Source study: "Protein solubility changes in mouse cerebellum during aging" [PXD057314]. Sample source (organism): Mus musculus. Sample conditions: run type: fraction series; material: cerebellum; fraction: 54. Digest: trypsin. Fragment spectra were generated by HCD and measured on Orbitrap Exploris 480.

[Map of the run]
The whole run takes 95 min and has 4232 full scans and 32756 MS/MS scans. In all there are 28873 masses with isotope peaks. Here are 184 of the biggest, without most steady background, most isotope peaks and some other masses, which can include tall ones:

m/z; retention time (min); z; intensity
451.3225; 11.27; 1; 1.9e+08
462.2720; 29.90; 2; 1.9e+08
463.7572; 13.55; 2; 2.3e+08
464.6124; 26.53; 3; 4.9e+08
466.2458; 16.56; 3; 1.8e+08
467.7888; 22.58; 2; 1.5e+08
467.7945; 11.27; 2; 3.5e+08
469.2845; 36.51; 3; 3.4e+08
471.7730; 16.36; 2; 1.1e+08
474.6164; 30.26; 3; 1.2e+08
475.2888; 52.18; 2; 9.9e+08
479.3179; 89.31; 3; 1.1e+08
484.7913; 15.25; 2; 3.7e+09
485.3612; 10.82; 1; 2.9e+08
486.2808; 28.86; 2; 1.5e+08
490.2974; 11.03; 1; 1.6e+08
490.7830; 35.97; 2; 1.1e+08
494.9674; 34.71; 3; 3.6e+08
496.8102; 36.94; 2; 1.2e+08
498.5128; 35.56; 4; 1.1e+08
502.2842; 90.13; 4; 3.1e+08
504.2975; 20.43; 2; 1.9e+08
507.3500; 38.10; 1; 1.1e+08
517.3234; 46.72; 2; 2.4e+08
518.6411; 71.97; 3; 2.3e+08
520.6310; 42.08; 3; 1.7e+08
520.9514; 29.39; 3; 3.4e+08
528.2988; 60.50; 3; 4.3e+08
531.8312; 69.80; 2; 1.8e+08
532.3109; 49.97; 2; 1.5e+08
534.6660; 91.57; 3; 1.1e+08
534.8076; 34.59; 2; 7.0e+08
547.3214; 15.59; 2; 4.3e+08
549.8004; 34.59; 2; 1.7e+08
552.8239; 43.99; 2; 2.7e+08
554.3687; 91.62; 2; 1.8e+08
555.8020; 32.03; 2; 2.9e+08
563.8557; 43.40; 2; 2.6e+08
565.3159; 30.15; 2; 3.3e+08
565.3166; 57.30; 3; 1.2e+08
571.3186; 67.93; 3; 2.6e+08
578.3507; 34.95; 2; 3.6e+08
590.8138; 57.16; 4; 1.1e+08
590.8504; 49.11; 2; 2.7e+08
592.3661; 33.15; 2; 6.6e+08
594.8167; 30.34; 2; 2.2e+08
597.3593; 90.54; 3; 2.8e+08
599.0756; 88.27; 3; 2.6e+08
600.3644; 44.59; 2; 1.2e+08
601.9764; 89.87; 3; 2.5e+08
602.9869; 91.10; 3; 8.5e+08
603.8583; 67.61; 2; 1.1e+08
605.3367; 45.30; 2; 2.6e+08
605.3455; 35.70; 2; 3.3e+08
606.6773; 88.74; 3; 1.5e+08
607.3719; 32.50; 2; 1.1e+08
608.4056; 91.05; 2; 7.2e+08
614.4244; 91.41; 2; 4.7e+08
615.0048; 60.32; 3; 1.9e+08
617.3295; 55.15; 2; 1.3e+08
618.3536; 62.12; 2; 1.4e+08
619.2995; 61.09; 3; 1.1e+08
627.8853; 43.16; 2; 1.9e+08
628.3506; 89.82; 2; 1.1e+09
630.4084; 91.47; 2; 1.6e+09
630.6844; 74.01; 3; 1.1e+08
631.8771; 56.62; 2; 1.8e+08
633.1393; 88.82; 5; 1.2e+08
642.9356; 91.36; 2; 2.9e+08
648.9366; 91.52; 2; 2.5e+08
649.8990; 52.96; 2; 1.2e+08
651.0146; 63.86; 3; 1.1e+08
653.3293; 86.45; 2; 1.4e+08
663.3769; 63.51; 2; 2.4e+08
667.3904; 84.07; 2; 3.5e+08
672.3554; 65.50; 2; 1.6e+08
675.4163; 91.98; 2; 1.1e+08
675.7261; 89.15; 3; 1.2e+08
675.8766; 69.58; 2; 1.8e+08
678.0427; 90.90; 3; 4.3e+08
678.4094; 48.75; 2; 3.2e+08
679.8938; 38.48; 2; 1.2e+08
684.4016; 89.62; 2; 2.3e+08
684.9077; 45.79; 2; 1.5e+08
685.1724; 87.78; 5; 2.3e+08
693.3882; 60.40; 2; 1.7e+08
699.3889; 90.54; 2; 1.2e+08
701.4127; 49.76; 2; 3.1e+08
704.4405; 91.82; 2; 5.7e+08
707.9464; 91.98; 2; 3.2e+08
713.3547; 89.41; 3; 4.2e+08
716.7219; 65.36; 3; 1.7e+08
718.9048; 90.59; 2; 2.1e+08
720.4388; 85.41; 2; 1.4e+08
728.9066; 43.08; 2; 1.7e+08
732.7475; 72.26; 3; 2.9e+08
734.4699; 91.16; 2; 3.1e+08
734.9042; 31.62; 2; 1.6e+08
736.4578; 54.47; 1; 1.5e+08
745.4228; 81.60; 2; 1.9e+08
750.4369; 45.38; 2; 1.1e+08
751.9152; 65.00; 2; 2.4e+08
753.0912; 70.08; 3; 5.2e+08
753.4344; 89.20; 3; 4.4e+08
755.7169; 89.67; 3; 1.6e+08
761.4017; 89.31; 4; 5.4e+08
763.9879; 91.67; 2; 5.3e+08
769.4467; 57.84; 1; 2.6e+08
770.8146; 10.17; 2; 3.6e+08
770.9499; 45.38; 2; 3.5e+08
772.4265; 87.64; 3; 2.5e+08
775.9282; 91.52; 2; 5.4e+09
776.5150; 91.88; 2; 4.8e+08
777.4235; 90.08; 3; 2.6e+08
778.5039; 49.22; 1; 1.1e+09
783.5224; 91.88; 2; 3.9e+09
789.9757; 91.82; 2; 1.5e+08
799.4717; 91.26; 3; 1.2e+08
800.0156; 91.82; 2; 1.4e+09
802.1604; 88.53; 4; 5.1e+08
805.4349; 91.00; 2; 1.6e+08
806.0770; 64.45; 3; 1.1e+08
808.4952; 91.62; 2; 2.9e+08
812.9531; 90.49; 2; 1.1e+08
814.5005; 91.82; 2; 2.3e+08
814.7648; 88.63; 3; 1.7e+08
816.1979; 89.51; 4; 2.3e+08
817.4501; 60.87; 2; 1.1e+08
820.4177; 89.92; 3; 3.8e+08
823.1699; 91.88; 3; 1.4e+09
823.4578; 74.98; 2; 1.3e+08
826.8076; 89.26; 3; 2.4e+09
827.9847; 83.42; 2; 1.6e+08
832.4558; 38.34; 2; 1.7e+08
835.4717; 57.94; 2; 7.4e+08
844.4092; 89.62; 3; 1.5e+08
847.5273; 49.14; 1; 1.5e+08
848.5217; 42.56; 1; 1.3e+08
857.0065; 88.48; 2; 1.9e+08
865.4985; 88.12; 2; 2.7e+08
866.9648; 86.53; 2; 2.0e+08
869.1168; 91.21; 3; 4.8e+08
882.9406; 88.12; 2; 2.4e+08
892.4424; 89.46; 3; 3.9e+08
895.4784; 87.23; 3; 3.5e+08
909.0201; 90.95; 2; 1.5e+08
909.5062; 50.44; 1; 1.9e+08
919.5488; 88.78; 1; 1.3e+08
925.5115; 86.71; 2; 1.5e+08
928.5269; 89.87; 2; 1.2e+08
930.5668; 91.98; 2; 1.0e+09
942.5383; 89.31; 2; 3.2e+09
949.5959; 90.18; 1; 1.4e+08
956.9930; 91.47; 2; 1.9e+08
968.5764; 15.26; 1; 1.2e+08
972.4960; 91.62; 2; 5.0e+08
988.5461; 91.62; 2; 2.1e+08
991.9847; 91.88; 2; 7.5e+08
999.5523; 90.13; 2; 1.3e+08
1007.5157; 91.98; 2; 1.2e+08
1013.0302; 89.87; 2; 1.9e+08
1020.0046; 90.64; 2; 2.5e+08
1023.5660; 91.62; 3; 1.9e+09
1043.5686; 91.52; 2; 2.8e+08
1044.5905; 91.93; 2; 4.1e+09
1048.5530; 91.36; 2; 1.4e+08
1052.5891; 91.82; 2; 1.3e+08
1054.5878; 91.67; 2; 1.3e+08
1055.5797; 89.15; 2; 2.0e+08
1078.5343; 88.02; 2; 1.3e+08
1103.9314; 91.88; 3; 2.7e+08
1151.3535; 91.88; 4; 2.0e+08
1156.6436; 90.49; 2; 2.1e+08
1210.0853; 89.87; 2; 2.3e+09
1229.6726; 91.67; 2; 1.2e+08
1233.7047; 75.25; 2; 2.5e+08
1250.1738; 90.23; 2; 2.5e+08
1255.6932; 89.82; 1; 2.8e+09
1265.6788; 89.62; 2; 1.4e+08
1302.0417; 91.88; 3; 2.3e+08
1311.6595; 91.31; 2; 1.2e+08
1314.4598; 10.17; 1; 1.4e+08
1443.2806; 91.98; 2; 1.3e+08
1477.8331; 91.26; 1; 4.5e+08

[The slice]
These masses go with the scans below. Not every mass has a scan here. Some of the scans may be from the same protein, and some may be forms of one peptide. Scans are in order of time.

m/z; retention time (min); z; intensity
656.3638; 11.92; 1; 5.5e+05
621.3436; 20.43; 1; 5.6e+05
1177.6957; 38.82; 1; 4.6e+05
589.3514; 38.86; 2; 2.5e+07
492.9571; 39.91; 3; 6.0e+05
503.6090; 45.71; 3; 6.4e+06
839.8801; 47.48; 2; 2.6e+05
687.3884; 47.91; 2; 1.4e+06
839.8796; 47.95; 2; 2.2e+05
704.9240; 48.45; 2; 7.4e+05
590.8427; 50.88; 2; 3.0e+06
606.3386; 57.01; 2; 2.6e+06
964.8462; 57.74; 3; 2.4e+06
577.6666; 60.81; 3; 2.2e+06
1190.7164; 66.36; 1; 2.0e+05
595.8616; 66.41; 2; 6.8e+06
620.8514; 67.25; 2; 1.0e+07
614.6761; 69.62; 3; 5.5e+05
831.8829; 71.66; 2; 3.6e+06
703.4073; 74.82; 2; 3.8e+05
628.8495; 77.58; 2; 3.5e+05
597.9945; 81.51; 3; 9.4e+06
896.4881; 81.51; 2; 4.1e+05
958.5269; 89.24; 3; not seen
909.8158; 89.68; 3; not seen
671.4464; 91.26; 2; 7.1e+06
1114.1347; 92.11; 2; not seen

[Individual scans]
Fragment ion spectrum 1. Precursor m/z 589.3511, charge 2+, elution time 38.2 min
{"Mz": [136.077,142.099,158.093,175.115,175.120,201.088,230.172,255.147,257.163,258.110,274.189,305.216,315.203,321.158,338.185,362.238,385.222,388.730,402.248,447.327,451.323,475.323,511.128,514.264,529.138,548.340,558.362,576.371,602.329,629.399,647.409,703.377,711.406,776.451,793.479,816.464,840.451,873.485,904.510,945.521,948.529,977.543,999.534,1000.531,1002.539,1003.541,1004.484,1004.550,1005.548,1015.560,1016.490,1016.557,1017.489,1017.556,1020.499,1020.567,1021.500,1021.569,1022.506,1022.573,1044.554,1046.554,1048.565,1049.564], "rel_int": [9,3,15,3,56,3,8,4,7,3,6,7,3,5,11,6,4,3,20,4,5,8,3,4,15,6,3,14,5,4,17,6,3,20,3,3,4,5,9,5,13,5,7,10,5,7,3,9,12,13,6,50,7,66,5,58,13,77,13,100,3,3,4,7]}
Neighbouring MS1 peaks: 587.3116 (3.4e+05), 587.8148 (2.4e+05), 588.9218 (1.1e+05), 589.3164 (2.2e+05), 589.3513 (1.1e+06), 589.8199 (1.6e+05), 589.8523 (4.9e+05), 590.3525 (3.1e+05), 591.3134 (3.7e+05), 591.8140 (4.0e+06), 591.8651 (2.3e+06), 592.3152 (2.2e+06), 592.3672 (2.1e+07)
Matched peaks: 158.093 (y1-17), 175.120 (y1), 257.163 (y2-17), 274.189 (y2), 305.216 (cleaved tag), 362.238 (b1), 385.222 (y3-17), 402.248 (y3), 447.327 (a2), 475.323 (b2), 514.264 (y4-17), 558.362 (b3-18), 576.371 (b3), 602.329 (y5), 629.399 (b4-18), 647.409 (b4), 703.377 (y6), 776.451 (b5), 816.464 (y7), 904.510 (b6)
ID: (tmtpro)-GLTAEQVR, probability 0.99

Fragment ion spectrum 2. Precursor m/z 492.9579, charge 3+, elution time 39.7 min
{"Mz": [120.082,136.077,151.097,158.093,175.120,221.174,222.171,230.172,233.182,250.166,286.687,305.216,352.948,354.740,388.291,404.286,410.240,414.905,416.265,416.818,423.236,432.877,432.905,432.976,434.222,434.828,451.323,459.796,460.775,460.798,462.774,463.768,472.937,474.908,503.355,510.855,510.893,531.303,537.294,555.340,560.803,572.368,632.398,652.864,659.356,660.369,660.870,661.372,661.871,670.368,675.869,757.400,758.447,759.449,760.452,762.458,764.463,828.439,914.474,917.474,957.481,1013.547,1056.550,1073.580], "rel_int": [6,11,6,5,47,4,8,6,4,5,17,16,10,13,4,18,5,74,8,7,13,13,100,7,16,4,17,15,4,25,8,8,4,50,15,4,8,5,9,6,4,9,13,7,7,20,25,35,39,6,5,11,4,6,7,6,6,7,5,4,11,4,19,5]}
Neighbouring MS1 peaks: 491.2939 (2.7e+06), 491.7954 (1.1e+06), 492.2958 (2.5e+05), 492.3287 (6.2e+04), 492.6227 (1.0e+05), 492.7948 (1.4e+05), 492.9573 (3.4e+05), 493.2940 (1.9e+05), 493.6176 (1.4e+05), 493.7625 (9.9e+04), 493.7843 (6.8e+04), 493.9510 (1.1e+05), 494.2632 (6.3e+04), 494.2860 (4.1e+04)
Matched peaks: 158.093 (y1-17), 175.120 (y1), 286.687 (y4^2+), 305.216 (cleaved tag), 404.286 (b1), 416.265 (y3), 423.236 (y7^2+), 503.355 (b2), 531.303 (b7^2+), 537.294 (y9^2+), 555.340 (y4-17), 572.368 (y4), 632.398 (b3), 670.368 (y5-17), 757.400 (y6-17), 828.439 (y7-17), 957.481 (y8-17), 1056.550 (y9-17), 1073.580 (y9)
ID: (tmtpro)-VVEASDRLQR, probability 0.99

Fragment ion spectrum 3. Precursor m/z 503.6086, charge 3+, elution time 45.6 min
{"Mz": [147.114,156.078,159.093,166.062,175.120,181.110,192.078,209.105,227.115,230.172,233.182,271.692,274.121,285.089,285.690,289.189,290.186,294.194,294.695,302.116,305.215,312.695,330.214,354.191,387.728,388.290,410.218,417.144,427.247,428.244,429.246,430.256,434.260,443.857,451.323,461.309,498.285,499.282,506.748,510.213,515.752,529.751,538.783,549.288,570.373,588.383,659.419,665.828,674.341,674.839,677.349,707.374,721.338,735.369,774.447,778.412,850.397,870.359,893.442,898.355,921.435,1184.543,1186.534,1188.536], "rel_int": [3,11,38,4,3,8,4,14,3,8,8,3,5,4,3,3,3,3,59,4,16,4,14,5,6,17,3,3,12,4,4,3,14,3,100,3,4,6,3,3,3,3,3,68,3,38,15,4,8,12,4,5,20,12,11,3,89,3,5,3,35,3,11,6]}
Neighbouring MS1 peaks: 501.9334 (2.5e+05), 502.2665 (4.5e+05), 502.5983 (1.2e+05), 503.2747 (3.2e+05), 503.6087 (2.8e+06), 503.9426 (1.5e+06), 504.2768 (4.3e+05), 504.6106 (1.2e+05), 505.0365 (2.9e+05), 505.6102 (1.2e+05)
Matched peaks: 159.093 (imm W), 181.110 (internal-AH-28), 209.105 (internal-AH), 274.121 (internal-DW-28), 294.695 (y2^2+), 302.116 (internal-DW), 305.215 (cleaved tag), 330.214 (y3^2+), 387.728 (y4^2+), 417.144 (internal-DWD), 434.260 (b1), 451.323 (y1), 510.213 (internal-WDAH), 529.751 (b6^2+), 549.288 (b2), 570.373 (y2-18), 588.383 (y2), 659.419 (y3), 707.374 (a3), 735.369 (b3), 774.447 (y4), 850.397 (b4), 893.442 (a5), 921.435 (b5)
ID: (tmtpro)-EDWDAHK(tmtpro), probability 0.99

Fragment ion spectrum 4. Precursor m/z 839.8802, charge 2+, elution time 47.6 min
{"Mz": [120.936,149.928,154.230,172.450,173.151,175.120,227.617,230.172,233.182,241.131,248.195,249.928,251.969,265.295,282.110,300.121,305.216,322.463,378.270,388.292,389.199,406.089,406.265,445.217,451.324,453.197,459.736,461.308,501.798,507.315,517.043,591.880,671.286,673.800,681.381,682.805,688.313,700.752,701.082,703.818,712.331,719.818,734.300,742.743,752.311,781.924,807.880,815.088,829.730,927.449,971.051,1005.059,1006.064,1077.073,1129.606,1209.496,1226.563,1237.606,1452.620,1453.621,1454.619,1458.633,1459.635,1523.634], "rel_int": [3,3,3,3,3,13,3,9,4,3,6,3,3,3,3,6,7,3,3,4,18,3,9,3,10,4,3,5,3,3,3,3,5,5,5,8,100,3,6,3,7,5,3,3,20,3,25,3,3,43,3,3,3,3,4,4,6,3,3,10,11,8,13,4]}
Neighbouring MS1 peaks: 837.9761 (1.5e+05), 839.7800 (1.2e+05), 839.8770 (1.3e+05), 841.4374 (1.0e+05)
Matched peaks: 175.120 (y1), 282.110 (internal-DPS-18), 300.121 (internal-DPS), 305.216 (cleaved tag), 378.270 (a1), 389.199 (y3-64), 406.265 (b1), 453.197 (y3), 507.315 (b2), 681.381 (b4), 688.313 (y6-64), 734.300 (y6-18), 752.311 (y6), 807.880 (p-64^2+), 927.449 (b6), 1209.496 (y11-64), 1226.563 (b9)
ID: (tmtpro)-TTSSMDPSDM(ox)MR, probability 0.50; alternatively (tmtpro)-TTSSMDPSDMM(ox)R, probability 0.45

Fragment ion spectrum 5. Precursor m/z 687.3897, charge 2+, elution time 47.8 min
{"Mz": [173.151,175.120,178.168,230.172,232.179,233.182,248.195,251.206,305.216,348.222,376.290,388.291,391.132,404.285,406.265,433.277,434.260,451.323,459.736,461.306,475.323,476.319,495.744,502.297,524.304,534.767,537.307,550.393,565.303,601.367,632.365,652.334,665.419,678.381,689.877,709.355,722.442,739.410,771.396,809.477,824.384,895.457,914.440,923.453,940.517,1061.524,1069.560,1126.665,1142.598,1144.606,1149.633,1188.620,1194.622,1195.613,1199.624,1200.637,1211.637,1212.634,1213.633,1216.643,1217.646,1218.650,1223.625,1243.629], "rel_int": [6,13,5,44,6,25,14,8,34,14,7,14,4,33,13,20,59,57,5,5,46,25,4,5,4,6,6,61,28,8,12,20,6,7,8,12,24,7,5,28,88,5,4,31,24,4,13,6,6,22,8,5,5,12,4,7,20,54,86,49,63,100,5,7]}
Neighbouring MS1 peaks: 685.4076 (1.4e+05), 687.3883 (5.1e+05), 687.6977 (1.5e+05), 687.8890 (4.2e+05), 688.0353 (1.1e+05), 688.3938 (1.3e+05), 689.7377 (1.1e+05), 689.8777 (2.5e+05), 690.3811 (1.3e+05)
Matched peaks: 305.216 (cleaved tag), 391.132 (internal-MSGD), 406.265 (a1), 434.260 (b1), 451.323 (y1), 537.307 (a2), 550.393 (y2), 565.303 (b2), 652.334 (b3), 665.419 (y3), 678.381 (p-18^2+), 709.355 (b4), 722.442 (y4), 809.477 (y5), 824.384 (b5), 895.457 (a6), 923.453 (b6), 940.517 (y6)
ID: (tmtpro)-EMSGDVK(tmtpro), probability 0.99

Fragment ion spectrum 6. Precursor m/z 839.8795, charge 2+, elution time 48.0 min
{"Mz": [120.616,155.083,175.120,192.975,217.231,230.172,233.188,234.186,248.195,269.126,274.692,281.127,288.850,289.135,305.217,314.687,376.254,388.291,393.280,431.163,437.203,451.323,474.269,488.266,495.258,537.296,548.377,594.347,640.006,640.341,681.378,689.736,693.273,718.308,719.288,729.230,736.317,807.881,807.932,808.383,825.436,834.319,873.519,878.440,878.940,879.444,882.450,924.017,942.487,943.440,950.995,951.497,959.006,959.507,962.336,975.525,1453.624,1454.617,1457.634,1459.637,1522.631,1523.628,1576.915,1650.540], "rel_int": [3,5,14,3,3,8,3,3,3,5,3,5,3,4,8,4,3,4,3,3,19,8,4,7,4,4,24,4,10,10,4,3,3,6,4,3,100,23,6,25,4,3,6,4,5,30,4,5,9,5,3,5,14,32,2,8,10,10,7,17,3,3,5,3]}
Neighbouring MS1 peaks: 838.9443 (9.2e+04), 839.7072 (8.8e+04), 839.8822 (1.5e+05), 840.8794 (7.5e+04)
Matched peaks: 175.120 (y1), 289.135 (y2-17), 305.217 (cleaved tag), 431.163 (internal-PSDM), 437.203 (y3), 594.347 (b3), 681.378 (b4), 718.308 (y6-18), 719.288 (y6-17), 736.317 (y6), 807.881 (p-64^2+), 808.383 (p-64^2+ 13C), 834.319 (y7-17), 879.444 (b6-64), 943.440 (b6)
ID: (tmtpro)-TTSSM(ox)DPSDMMR, probability 0.90

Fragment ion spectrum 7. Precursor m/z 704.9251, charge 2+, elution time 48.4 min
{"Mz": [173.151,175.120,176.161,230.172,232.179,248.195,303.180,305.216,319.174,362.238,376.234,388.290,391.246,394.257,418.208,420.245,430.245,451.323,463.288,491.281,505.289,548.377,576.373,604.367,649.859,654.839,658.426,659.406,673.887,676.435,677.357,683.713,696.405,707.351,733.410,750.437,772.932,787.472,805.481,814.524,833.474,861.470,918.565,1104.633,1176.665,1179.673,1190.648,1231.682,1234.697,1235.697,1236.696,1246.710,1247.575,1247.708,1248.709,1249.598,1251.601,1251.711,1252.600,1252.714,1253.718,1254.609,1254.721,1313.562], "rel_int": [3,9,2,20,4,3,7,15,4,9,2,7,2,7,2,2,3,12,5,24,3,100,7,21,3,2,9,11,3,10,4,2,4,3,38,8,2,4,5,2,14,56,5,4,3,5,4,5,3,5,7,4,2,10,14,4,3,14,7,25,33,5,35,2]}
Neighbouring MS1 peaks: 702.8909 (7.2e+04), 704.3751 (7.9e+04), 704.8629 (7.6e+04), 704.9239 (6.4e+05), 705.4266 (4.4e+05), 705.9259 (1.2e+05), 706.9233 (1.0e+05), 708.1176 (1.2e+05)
Matched peaks: 305.216 (cleaved tag), 362.238 (b1), 451.323 (y1), 463.288 (a2), 491.281 (b2), 548.377 (y2), 576.373 (a3), 604.367 (b3), 658.426 (y3-18), 659.406 (y3-17), 676.435 (y3), 696.405 (p-17^2+), 733.410 (b4), 787.472 (y4-18), 805.481 (y4), 833.474 (a5), 861.470 (b5), 918.565 (y5)
ID: (tmtpro)-GELEQPK(tmtpro), probability 0.99

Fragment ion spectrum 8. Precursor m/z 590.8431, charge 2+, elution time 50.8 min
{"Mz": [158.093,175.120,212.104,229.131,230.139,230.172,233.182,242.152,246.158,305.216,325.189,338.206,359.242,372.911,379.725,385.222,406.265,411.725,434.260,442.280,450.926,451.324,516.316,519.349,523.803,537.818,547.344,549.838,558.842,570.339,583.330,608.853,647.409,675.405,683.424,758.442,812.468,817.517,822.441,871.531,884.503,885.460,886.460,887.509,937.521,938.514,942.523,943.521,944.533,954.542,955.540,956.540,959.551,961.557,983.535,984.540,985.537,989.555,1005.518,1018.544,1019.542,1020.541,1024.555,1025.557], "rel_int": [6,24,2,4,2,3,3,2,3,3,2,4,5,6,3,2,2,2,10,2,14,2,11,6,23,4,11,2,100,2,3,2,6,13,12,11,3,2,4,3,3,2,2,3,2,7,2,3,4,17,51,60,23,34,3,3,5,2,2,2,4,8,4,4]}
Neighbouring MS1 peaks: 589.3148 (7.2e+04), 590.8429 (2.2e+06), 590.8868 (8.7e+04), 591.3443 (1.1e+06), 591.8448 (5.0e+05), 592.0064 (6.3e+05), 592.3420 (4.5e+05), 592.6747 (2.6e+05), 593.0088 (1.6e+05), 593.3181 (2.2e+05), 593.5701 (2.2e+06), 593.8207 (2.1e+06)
Matched peaks: 158.093 (y1-17), 175.120 (y1), 229.131 (y2-17), 246.158 (y2), 305.216 (cleaved tag), 359.242 (y3), 406.265 (a1), 434.260 (b1), 442.280 (y4-64), 519.349 (a2), 547.344 (b2), 558.842 (p-64^2+), 570.339 (y5-64), 647.409 (a3), 675.405 (b3), 683.424 (y6-64), 758.442 (b4-64), 822.441 (b4), 871.531 (b5-64)
ID: (tmtpro)-EIQM(ox)LAR, probability 0.99

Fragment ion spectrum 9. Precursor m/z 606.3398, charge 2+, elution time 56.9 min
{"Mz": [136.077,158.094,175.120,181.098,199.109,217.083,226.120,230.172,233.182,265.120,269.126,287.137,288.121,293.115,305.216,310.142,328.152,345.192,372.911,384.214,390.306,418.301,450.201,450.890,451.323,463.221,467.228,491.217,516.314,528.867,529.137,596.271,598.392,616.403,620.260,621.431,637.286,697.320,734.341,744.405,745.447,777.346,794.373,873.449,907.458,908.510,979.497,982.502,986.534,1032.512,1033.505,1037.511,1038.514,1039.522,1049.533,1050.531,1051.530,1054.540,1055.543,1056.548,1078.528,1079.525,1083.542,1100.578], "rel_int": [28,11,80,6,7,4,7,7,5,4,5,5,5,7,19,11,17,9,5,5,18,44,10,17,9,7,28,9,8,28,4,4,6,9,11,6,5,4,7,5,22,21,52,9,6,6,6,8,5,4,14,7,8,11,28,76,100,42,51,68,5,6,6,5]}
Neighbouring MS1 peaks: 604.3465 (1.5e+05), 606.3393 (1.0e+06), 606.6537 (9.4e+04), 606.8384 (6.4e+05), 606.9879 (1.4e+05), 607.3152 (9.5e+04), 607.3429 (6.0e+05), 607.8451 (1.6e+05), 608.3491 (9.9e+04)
Matched peaks: 136.077 (imm Y), 158.094 (y1-17), 175.120 (y1), 287.137 (y2-17), 305.216 (cleaved tag), 310.142 (internal-PTE-18), 328.152 (internal-PTE), 390.306 (a1), 418.301 (b1), 450.201 (y3-17), 467.228 (y3), 491.217 (internal-PTEY), 596.271 (y4), 598.392 (b3-18), 616.403 (b3), 620.260 (internal-PTEYE), 697.320 (y5), 745.447 (b4), 777.346 (y6-17), 794.373 (y6), 908.510 (b5)
ID: (tmtpro)-LPTEYER, probability 0.99

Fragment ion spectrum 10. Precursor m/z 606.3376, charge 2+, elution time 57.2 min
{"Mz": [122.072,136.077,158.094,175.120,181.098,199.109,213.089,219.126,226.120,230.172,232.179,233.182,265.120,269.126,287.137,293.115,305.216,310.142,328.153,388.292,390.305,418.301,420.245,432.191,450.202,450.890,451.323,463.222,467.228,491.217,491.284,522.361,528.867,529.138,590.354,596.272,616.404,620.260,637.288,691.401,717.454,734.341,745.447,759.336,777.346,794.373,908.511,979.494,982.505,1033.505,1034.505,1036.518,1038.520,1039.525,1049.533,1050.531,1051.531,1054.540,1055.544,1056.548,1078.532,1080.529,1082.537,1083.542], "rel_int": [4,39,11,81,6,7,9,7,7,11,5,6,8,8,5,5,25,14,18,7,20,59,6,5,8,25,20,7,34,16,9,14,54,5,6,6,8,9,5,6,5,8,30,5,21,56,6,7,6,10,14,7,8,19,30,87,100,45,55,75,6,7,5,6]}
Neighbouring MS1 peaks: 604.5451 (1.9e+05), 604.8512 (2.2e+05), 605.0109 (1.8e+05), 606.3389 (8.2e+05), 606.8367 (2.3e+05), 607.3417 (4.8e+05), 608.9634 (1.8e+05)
The same precursor as scan 9 and at about the same time. The peaks in common include scan 9's b1, b3, b4, b5, y1, y3, y4 and y6.
Matched peaks: 136.077 (imm Y), 158.094 (y1-17), 175.120 (y1), 287.137 (y2-17), 305.216 (cleaved tag), 310.142 (internal-PTE-18), 328.153 (internal-PTE), 390.305 (a1), 418.301 (b1), 450.202 (y3-17), 467.228 (y3), 491.217 (internal-PTEY), 596.272 (y4), 616.404 (b3), 620.260 (internal-PTEYE), 717.454 (a4), 745.447 (b4), 777.346 (y6-17), 794.373 (y6), 908.511 (b5)
ID: (tmtpro)-LPTEYER, probability 0.99

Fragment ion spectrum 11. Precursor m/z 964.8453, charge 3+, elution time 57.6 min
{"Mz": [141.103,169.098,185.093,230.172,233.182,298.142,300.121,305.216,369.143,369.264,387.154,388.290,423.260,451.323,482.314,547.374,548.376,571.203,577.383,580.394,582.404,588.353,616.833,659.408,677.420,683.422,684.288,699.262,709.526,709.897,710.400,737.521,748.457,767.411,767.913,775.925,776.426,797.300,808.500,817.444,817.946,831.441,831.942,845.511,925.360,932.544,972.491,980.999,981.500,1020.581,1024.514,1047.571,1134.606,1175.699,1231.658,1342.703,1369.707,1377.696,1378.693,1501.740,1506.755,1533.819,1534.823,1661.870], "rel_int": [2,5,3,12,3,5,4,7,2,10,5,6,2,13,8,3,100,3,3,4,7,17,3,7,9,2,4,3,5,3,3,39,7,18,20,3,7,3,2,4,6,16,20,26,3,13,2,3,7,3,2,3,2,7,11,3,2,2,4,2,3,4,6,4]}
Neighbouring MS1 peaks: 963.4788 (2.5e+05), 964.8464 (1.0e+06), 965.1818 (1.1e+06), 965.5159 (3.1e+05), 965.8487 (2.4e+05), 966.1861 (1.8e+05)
Matched peaks: 141.103 (internal-PA-28), 169.098 (internal-PA), 185.093 (internal-PS), 298.142 (internal-PAE), 300.121 (internal-PSD), 305.216 (cleaved tag), 369.264 (b1^2+), 387.154 (internal-PSDS), 423.260 (y5^2+), 451.323 (y1), 482.314 (b3^2+), 548.376 (y2), 571.203 (internal-PDGGED), 588.353 (b5^2+), 659.408 (y3-18), 677.420 (y3), 709.526 (a1), 709.897 (b8^2+), 710.400 (b8^2+ 13C), 737.521 (b1), 748.457 (y4), 767.411 (b9^2+), 767.913 (b9^2+ 13C), 831.441 (b10^2+), 831.942 (b10^2+ 13C), 845.511 (y5), 932.544 (y6), 972.491 (b13-17^2+), 980.999 (b13^2+), 981.500 (b13^2+ 13C), 1024.514 (b14^2+), 1047.571 (y7), 1134.606 (y8), 1175.699 (b5), 1231.658 (y9), 1533.819 (b9), 1534.823 (b9 13C), 1661.870 (b10)
ID: (tmtpro)-K(tmtpro)PEPDGGEDQPSDSPAEPK(tmtpro), probability 0.99

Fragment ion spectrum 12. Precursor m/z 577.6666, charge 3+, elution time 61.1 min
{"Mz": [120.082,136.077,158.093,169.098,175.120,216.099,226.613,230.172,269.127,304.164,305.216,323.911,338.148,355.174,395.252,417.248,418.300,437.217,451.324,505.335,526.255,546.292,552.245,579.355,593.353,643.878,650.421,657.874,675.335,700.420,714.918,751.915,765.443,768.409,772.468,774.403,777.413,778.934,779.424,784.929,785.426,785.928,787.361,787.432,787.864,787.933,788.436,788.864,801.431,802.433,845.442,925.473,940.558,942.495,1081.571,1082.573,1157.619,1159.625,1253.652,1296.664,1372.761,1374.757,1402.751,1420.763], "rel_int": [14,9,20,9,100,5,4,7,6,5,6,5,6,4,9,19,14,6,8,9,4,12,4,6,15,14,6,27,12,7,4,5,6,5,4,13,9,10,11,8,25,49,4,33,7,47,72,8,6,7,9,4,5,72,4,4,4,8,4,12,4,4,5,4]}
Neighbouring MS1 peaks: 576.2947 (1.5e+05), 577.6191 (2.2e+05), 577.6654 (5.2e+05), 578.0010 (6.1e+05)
Matched peaks: 158.093 (y1-17), 169.098 (internal-PA), 175.120 (y1), 216.099 (internal-SQ), 304.164 (y2), 305.216 (cleaved tag), 395.252 (b4^2+), 417.248 (y3), 418.300 (b1), 505.335 (b2), 526.255 (internal-PAVEE), 546.292 (y4), 593.353 (b8^2+), 657.874 (b9^2+), 675.335 (y5), 772.468 (b4-17), 774.403 (y6), 778.934 (b11^2+), 845.442 (y7), 925.473 (y8-17), 940.558 (b6-17), 942.495 (y8), 1081.571 (y9-17), 1082.573 (y9-17 13C), 1296.664 (y11-17)
ID: (tmtpro)-LSQRPAVEELER, probability 0.99

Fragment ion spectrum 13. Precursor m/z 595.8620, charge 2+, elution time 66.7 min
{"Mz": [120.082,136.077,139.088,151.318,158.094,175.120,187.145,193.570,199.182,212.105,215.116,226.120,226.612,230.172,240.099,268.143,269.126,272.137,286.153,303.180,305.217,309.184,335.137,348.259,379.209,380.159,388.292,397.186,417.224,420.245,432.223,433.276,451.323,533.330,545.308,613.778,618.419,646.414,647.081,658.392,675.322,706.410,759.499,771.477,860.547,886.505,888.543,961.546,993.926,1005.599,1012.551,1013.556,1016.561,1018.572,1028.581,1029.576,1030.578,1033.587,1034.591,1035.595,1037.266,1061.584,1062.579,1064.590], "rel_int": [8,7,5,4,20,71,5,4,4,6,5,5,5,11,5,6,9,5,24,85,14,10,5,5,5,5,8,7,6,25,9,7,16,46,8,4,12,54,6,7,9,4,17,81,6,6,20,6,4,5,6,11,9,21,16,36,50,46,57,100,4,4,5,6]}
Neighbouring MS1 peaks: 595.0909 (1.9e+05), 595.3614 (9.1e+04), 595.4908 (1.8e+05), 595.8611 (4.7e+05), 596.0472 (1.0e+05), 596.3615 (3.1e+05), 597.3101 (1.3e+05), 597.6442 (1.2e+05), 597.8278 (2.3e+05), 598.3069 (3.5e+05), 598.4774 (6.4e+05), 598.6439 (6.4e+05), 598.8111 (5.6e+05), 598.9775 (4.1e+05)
Matched peaks: 158.094 (y1-17), 175.120 (y1), 286.153 (y2-17), 303.180 (y2), 305.217 (cleaved tag), 420.245 (b1), 432.223 (y3), 533.330 (b2), 545.308 (y4), 618.419 (a3), 646.414 (b3), 658.392 (y5), 759.499 (b4), 771.477 (y6), 860.547 (a5), 888.543 (b5)
ID: (tmtpro)-DLIIEQR, probability 0.99

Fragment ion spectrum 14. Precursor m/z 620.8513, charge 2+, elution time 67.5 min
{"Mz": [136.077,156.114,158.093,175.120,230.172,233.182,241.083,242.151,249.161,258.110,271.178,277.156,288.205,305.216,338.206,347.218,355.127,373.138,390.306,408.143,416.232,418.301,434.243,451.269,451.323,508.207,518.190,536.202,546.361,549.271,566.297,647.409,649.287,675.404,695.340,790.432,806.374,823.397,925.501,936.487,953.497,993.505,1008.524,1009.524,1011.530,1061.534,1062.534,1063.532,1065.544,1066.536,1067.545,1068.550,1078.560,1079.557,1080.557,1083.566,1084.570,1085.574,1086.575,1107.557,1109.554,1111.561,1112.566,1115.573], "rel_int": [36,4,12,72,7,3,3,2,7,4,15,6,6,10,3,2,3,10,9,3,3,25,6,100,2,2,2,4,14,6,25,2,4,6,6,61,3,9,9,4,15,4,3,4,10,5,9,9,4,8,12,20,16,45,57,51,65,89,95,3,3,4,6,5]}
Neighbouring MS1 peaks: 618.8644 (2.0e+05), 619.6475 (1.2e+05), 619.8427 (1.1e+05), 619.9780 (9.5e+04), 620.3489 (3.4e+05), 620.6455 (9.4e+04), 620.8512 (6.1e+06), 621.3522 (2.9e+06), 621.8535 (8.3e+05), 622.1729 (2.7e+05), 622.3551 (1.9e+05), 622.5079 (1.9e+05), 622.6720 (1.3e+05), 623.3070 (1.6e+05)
Matched peaks: 136.077 (imm Y), 158.093 (y1-17), 175.120 (y1), 249.161 (internal-YL-28), 258.110 (internal-QE), 271.178 (y2-17), 277.156 (internal-YL), 288.205 (y2), 305.216 (cleaved tag), 355.127 (internal-QED-18), 373.138 (internal-QED), 390.306 (a1), 408.143 (internal-EDY), 418.301 (b1), 434.243 (y3-17), 451.269 (y3), 536.202 (internal-QEDY), 546.361 (b2), 549.271 (y4-17), 566.297 (y4), 647.409 (a3), 675.404 (b3), 695.340 (y5), 790.432 (b4), 806.374 (y6-17), 823.397 (y6), 925.501 (a5), 953.497 (b5)
ID: (tmtpro)-IQEDYLR, probability 0.99

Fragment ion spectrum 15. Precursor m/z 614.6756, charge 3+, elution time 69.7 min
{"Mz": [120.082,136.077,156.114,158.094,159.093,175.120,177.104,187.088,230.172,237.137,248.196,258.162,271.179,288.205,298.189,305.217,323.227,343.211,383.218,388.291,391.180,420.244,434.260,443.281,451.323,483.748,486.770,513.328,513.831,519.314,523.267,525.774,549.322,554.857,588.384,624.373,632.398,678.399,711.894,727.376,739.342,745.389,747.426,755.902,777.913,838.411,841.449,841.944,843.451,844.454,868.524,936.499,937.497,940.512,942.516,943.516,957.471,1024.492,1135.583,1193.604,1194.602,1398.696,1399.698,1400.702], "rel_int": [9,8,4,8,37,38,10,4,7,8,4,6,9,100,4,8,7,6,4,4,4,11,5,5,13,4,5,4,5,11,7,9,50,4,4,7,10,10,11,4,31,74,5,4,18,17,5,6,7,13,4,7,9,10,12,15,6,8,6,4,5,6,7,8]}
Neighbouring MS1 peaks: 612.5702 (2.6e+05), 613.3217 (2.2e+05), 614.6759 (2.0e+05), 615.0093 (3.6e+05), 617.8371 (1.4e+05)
Matched peaks: 158.094 (y1-17), 175.120 (y1), 271.179 (y2-17), 288.205 (y2), 305.217 (cleaved tag), 420.244 (b1), 443.281 (b5^2+), 519.314 (b2), 549.322 (b7^2+), 632.398 (b3), 711.894 (y13^2+), 727.376 (y7-18), 745.389 (y7), 777.913 (b12^2+), 868.524 (b5-17), 957.471 (y9), 1193.604 (y11-17)
ID: (tmtpro)-DVIPRPDPGTSDLR, probability 0.99

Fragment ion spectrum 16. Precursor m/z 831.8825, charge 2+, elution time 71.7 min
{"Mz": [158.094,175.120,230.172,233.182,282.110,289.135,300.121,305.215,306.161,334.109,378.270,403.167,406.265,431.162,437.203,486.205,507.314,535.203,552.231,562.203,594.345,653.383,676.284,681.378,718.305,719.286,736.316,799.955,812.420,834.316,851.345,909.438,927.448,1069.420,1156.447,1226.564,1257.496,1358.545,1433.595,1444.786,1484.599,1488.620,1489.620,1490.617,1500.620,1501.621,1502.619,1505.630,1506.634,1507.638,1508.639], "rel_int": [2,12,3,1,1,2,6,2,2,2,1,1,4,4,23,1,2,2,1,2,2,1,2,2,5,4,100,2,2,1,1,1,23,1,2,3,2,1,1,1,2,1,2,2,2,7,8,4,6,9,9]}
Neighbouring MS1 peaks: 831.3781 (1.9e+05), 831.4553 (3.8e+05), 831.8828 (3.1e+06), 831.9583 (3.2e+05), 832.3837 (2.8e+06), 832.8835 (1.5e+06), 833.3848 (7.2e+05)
Relative to scan 6, the neutral mass is about 15.99 Da lighter. Recurring here: scan 6's b3, b4, y1, y3 and y6. Shifted by that mass: scan 6's b6 to 927.448.
Matched peaks: 158.094 (y1-17), 175.120 (y1), 282.110 (internal-DPS-18), 289.135 (y2-17), 300.121 (internal-DPS), 305.215 (cleaved tag), 306.161 (y2), 334.109 (internal-SMD), 378.270 (a1), 406.265 (b1), 431.162 (internal-SMDP), 437.203 (y3), 507.314 (b2), 552.231 (y4), 562.203 (internal-PSDMM), 594.345 (b3), 653.383 (a4), 681.378 (b4), 718.305 (y6-18), 719.286 (y6-17), 736.316 (y6), 812.420 (b5), 834.316 (y7-17), 851.345 (y7), 909.438 (b6-18), 927.448 (b6), 1069.420 (y9), 1156.447 (y10), 1226.564 (b9), 1257.496 (y11)
ID: (tmtpro)-TTSSMDPSDMMR, probability 0.99

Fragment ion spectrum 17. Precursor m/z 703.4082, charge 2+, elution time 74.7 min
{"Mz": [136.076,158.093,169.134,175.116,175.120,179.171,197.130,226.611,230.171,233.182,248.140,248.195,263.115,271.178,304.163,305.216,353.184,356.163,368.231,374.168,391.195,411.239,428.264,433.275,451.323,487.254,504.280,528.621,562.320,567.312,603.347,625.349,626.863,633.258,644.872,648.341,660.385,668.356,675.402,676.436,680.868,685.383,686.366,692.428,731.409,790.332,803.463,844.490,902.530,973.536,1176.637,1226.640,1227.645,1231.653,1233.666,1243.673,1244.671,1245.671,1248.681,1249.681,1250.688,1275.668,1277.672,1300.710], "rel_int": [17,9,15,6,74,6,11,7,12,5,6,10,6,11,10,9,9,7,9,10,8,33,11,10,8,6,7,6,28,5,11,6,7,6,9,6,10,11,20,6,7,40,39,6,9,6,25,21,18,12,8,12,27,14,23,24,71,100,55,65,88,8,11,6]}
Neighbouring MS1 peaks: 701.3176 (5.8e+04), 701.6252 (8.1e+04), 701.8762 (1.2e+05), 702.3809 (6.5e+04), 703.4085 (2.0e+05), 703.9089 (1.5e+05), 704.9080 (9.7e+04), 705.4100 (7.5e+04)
Matched peaks: 158.093 (y1-17), 175.120 (y1), 304.163 (y2), 305.216 (cleaved tag), 374.168 (y3-17), 391.195 (y3), 433.275 (b1), 487.254 (y4-17), 504.280 (y4), 562.320 (b2), 603.347 (y5), 675.402 (b3), 731.409 (y6), 803.463 (b4), 844.490 (y7), 902.530 (b5), 973.536 (y8)
ID: (tmtpro)-QELQVLSER, probability 0.99

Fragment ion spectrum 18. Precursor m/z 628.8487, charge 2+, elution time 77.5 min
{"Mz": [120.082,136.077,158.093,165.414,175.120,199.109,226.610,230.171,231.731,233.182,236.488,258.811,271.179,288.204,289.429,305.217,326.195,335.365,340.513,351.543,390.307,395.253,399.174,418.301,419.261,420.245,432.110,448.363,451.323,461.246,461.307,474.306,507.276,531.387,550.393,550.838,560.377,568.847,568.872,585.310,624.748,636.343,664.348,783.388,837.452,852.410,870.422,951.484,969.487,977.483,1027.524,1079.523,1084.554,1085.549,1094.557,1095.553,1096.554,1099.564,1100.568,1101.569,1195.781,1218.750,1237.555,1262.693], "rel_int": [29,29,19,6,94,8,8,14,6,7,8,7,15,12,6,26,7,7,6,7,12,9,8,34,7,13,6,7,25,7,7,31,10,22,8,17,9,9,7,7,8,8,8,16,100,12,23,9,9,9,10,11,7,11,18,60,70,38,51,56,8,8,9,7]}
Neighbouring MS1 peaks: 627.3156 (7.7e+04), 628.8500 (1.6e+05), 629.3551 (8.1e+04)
Matched peaks: 120.082 (imm F), 158.093 (y1-17), 175.120 (y1), 271.179 (y2-17), 288.204 (y2), 305.217 (cleaved tag), 420.245 (b1), 474.306 (y4), 507.276 (b2), 783.388 (b4), 837.452 (y7), 852.410 (b5-18), 870.422 (b5), 951.484 (b6-18), 969.487 (b6)
ID: (tmtpro)-DSFESVIR, probability 0.99

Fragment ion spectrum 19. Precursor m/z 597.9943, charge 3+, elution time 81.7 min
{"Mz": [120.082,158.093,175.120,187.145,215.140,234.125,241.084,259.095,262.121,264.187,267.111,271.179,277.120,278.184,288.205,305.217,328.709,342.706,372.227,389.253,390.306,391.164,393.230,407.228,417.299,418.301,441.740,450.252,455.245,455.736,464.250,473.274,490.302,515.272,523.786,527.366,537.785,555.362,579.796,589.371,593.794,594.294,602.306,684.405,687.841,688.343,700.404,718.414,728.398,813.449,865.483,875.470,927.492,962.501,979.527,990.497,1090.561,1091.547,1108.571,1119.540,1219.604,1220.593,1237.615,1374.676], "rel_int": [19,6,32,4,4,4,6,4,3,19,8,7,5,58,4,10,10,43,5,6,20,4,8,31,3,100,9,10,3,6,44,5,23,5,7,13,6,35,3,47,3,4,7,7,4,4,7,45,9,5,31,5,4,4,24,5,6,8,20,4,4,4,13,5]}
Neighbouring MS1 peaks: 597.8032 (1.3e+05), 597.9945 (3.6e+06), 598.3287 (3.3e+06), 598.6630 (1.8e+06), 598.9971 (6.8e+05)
Matched peaks: 120.082 (imm F), 158.093 (y1-17), 175.120 (y1), 187.145 (internal-TL-28), 215.140 (internal-TL), 234.125 (internal-NF-28), 241.084 (internal-EE-18), 259.095 (internal-EE), 262.121 (internal-NF), 267.111 (internal-HE), 271.179 (y2-17), 277.120 (internal-FE), 278.184 (b2^2+), 288.205 (y2), 305.217 (cleaved tag), 342.706 (b3^2+), 372.227 (y3-17), 389.253 (y3), 390.306 (a1), 391.164 (internal-ENF), 407.228 (b4^2+), 418.301 (b1), 455.245 (b5-18^2+), 455.736 (b5-17^2+), 464.250 (b5^2+), 473.274 (y4-17), 490.302 (y4), 527.366 (a2), 537.785 (b6^2+), 555.362 (b2), 589.371 (y5), 593.794 (b7-17^2+), 594.294 (b7-17^2+ 13C), 602.306 (b7^2+), 684.405 (b3), 687.841 (y11^2+), 688.343 (y11^2+ 13C), 700.404 (y6-18), 718.414 (y6), 813.449 (b4), 865.483 (y7), 927.492 (b5), 962.501 (y8-17), 979.527 (y8), 1090.561 (y9-18), 1091.547 (y9-17), 1108.571 (y9), 1219.604 (y10-18), 1220.593 (y10-17), 1237.615 (y10), 1374.676 (y11)
ID: (tmtpro)-LHEENFEVTTLR, probability 0.99

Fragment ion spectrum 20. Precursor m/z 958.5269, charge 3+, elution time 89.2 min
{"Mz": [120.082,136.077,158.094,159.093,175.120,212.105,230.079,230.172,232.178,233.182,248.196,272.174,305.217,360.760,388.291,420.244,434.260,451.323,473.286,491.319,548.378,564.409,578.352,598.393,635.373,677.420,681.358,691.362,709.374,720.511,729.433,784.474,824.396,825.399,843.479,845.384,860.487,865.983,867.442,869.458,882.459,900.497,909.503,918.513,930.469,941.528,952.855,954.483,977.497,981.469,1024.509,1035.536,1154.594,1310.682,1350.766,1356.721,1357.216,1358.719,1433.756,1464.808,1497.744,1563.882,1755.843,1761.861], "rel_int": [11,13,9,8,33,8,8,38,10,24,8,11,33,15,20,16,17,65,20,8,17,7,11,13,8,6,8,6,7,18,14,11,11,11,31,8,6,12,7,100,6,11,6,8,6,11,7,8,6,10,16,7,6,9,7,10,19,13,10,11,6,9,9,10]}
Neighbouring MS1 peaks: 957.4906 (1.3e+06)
Matched peaks: 305.217 (cleaved tag), 360.760 (y3^2+), 434.260 (b1), 451.323 (y1), 691.362 (b4-18), 709.374 (b4), 720.511 (y3), 860.487 (y13^2+), 867.442 (b6), 952.855 (p-17^3+), 954.483 (b7), 1035.536 (b8-18), 1154.594 (b9), 1310.682 (b11), 1350.766 (y9), 1464.808 (y10), 1563.882 (y11)
ID: (tmtpro)-ETSSASSVTGVVNGESLEDIRK(tmtpro), probability 0.90

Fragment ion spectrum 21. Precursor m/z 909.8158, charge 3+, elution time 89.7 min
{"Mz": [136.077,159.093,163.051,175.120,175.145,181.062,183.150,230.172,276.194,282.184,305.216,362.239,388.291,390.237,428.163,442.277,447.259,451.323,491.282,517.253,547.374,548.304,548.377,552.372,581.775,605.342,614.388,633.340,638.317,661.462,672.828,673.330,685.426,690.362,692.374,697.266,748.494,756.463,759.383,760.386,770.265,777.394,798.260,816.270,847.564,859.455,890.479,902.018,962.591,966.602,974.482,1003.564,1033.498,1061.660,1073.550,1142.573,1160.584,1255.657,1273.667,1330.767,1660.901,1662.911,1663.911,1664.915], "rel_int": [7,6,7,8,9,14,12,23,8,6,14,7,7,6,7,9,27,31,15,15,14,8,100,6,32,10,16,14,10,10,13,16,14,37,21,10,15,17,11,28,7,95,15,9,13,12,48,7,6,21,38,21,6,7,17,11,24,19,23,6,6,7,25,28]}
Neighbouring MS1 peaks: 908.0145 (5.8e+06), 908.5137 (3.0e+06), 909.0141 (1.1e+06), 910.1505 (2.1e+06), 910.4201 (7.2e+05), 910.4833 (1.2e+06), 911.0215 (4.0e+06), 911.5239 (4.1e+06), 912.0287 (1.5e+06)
Matched peaks: 136.077 (imm Y), 282.184 (internal-PIA), 305.216 (cleaved tag), 442.277 (b1), 451.323 (y1), 517.253 (b6^2+), 581.775 (b7^2+), 605.342 (b2), 614.388 (y2), 638.317 (b8^2+), 672.828 (b9-18^2+), 673.330 (b9-18^2+ 13C), 685.426 (y3), 692.374 (b3), 756.463 (y4), 966.602 (y6), 1033.498 (b6)
ID: (tmtpro)-HYSPEDELSAEAQPIAAYK(tmtpro), probability 0.99

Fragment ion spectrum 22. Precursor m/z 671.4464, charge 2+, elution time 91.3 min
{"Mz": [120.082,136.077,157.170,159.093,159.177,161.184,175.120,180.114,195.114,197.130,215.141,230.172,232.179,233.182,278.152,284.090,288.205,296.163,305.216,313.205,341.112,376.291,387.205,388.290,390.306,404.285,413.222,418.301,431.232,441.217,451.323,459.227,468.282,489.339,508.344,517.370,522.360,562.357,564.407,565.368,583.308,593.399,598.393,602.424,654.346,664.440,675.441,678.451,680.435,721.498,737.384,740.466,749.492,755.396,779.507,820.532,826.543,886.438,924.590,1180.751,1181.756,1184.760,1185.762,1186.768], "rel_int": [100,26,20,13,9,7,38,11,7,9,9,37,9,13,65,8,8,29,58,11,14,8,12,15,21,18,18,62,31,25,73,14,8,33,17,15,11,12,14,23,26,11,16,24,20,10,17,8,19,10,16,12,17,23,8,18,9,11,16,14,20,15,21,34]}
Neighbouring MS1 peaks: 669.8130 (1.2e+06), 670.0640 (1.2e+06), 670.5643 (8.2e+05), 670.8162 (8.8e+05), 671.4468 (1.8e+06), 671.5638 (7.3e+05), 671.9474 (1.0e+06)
Matched peaks: 120.082 (imm F), 305.216 (cleaved tag), 390.306 (a1), 418.301 (b1), 451.323 (y1), 489.339 (b2), 522.360 (y2), 593.399 (y3), 602.424 (b3), 721.498 (a4), 740.466 (y4), 749.492 (b4), 820.532 (b5), 924.590 (y6)
ID: (tmtpro)-LALFAAK(tmtpro), probability 0.98

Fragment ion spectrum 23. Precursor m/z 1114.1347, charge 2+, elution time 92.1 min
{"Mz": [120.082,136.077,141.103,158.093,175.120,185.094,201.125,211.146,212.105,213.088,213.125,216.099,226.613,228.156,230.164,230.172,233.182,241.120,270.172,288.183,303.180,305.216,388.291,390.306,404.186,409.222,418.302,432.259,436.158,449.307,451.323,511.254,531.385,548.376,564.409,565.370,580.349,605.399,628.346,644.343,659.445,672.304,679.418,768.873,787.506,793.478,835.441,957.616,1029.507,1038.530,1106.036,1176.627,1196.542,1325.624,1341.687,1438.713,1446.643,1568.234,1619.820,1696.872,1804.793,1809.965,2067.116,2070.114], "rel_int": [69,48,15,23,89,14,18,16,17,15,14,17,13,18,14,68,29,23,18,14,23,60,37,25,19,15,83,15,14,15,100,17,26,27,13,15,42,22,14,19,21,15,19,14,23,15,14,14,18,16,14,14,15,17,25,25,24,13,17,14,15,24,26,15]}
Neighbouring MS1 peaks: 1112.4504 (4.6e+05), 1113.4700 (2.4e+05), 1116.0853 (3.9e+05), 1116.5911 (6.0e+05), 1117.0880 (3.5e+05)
Matched peaks: 120.082 (imm F), 136.077 (imm Y), 158.093 (y1-17), 175.120 (y1), 305.216 (cleaved tag), 390.306 (a1), 409.222 (y3), 418.302 (b1), 531.385 (b2), 659.445 (b3), 787.506 (b4), 957.616 (b6), 1029.507 (y8), 1341.687 (y11), 1696.872 (y14), 1809.965 (y15)
ID: (tmtpro)-LLQQVAQIYQSIEFSR, probability 0.99

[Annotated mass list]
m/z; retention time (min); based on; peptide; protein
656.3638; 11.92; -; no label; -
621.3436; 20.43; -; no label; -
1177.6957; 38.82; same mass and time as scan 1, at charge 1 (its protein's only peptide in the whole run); (tmtpro)-GLTAEQVR; Commd7 (rests on one peptide)
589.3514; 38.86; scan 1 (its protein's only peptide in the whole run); (tmtpro)-GLTAEQVR; Commd7 (rests on one peptide)
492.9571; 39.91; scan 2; (tmtpro)-VVEASDRLQR; Rnf40
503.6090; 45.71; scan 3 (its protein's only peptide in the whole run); (tmtpro)-EDWDAHK(tmtpro); Ajm1 (rests on one peptide)
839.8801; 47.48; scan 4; (tmtpro)-TTSSMDPSDM(ox)MR (site uncertain); Mark3
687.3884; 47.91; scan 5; (tmtpro)-EMSGDVK(tmtpro); Anxa6
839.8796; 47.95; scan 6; (tmtpro)-TTSSM(ox)DPSDMMR; Mark3
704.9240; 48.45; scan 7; (tmtpro)-GELEQPK(tmtpro); Vps53
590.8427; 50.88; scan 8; (tmtpro)-EIQM(ox)LAR; Ddx3x (or a close relative)
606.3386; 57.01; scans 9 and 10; (tmtpro)-LPTEYER; Mark3
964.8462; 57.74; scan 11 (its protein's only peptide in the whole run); (tmtpro)-K(tmtpro)PEPDGGEDQPSDSPAEPK(tmtpro); Otud7b (rests on one peptide)
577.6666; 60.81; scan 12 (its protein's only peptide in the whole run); (tmtpro)-LSQRPAVEELER; Phactr3 (rests on one peptide)
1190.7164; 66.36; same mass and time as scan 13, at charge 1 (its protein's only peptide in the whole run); (tmtpro)-DLIIEQR; Hdlbp (rests on one peptide)
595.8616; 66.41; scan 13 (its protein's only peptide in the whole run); (tmtpro)-DLIIEQR; Hdlbp (rests on one peptide)
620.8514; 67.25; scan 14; (tmtpro)-IQEDYLR; Trnt1 (or a close relative)
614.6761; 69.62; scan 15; (tmtpro)-DVIPRPDPGTSDLR; Rnf40
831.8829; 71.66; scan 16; (tmtpro)-TTSSMDPSDMMR; Mark3
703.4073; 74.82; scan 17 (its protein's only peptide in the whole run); (tmtpro)-QELQVLSER; Triobp (rests on one peptide)
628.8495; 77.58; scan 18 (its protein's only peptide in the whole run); (tmtpro)-DSFESVIR; Dhx32 (rests on one peptide)
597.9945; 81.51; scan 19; (tmtpro)-LHEENFEVTTLR; Trnt1
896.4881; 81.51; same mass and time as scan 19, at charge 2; (tmtpro)-LHEENFEVTTLR; Trnt1
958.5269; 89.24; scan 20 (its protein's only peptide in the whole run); (tmtpro)-ETSSASSVTGVVNGESLEDIRK(tmtpro); Hira (rests on one peptide)
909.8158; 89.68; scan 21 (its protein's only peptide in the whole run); (tmtpro)-HYSPEDELSAEAQPIAAYK(tmtpro); Aak1 (rests on one peptide)
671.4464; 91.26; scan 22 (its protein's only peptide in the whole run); (tmtpro)-LALFAAK(tmtpro); Setmar (rests on one peptide)
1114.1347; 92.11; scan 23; (tmtpro)-LLQQVAQIYQSIEFSR; Eif3a

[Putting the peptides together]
- Scans 2 and 15: 2 peptides of E3 ubiquitin-protein ligase BRE1B (Rnf40, Q3U319). These scans cover residues 134-147 and 195-204 of its 1001 residues.
- Scans 4, 6, 9, 10 and 16: 2 peptides of MAP/microtubule affinity-regulating kinase 3 (Mark3, Q03141). These scans cover residues 625-631 and 666-677 of its 753 residues.
- Scans 14 and 19: 2 peptides of CCA tRNA nucleotidyltransferase 1, mitochondrial (Trnt1, Q8K1J6). These scans cover residues 115-126 and 191-197 of its 434 residues. 1 of the peptides could also come from a close relative.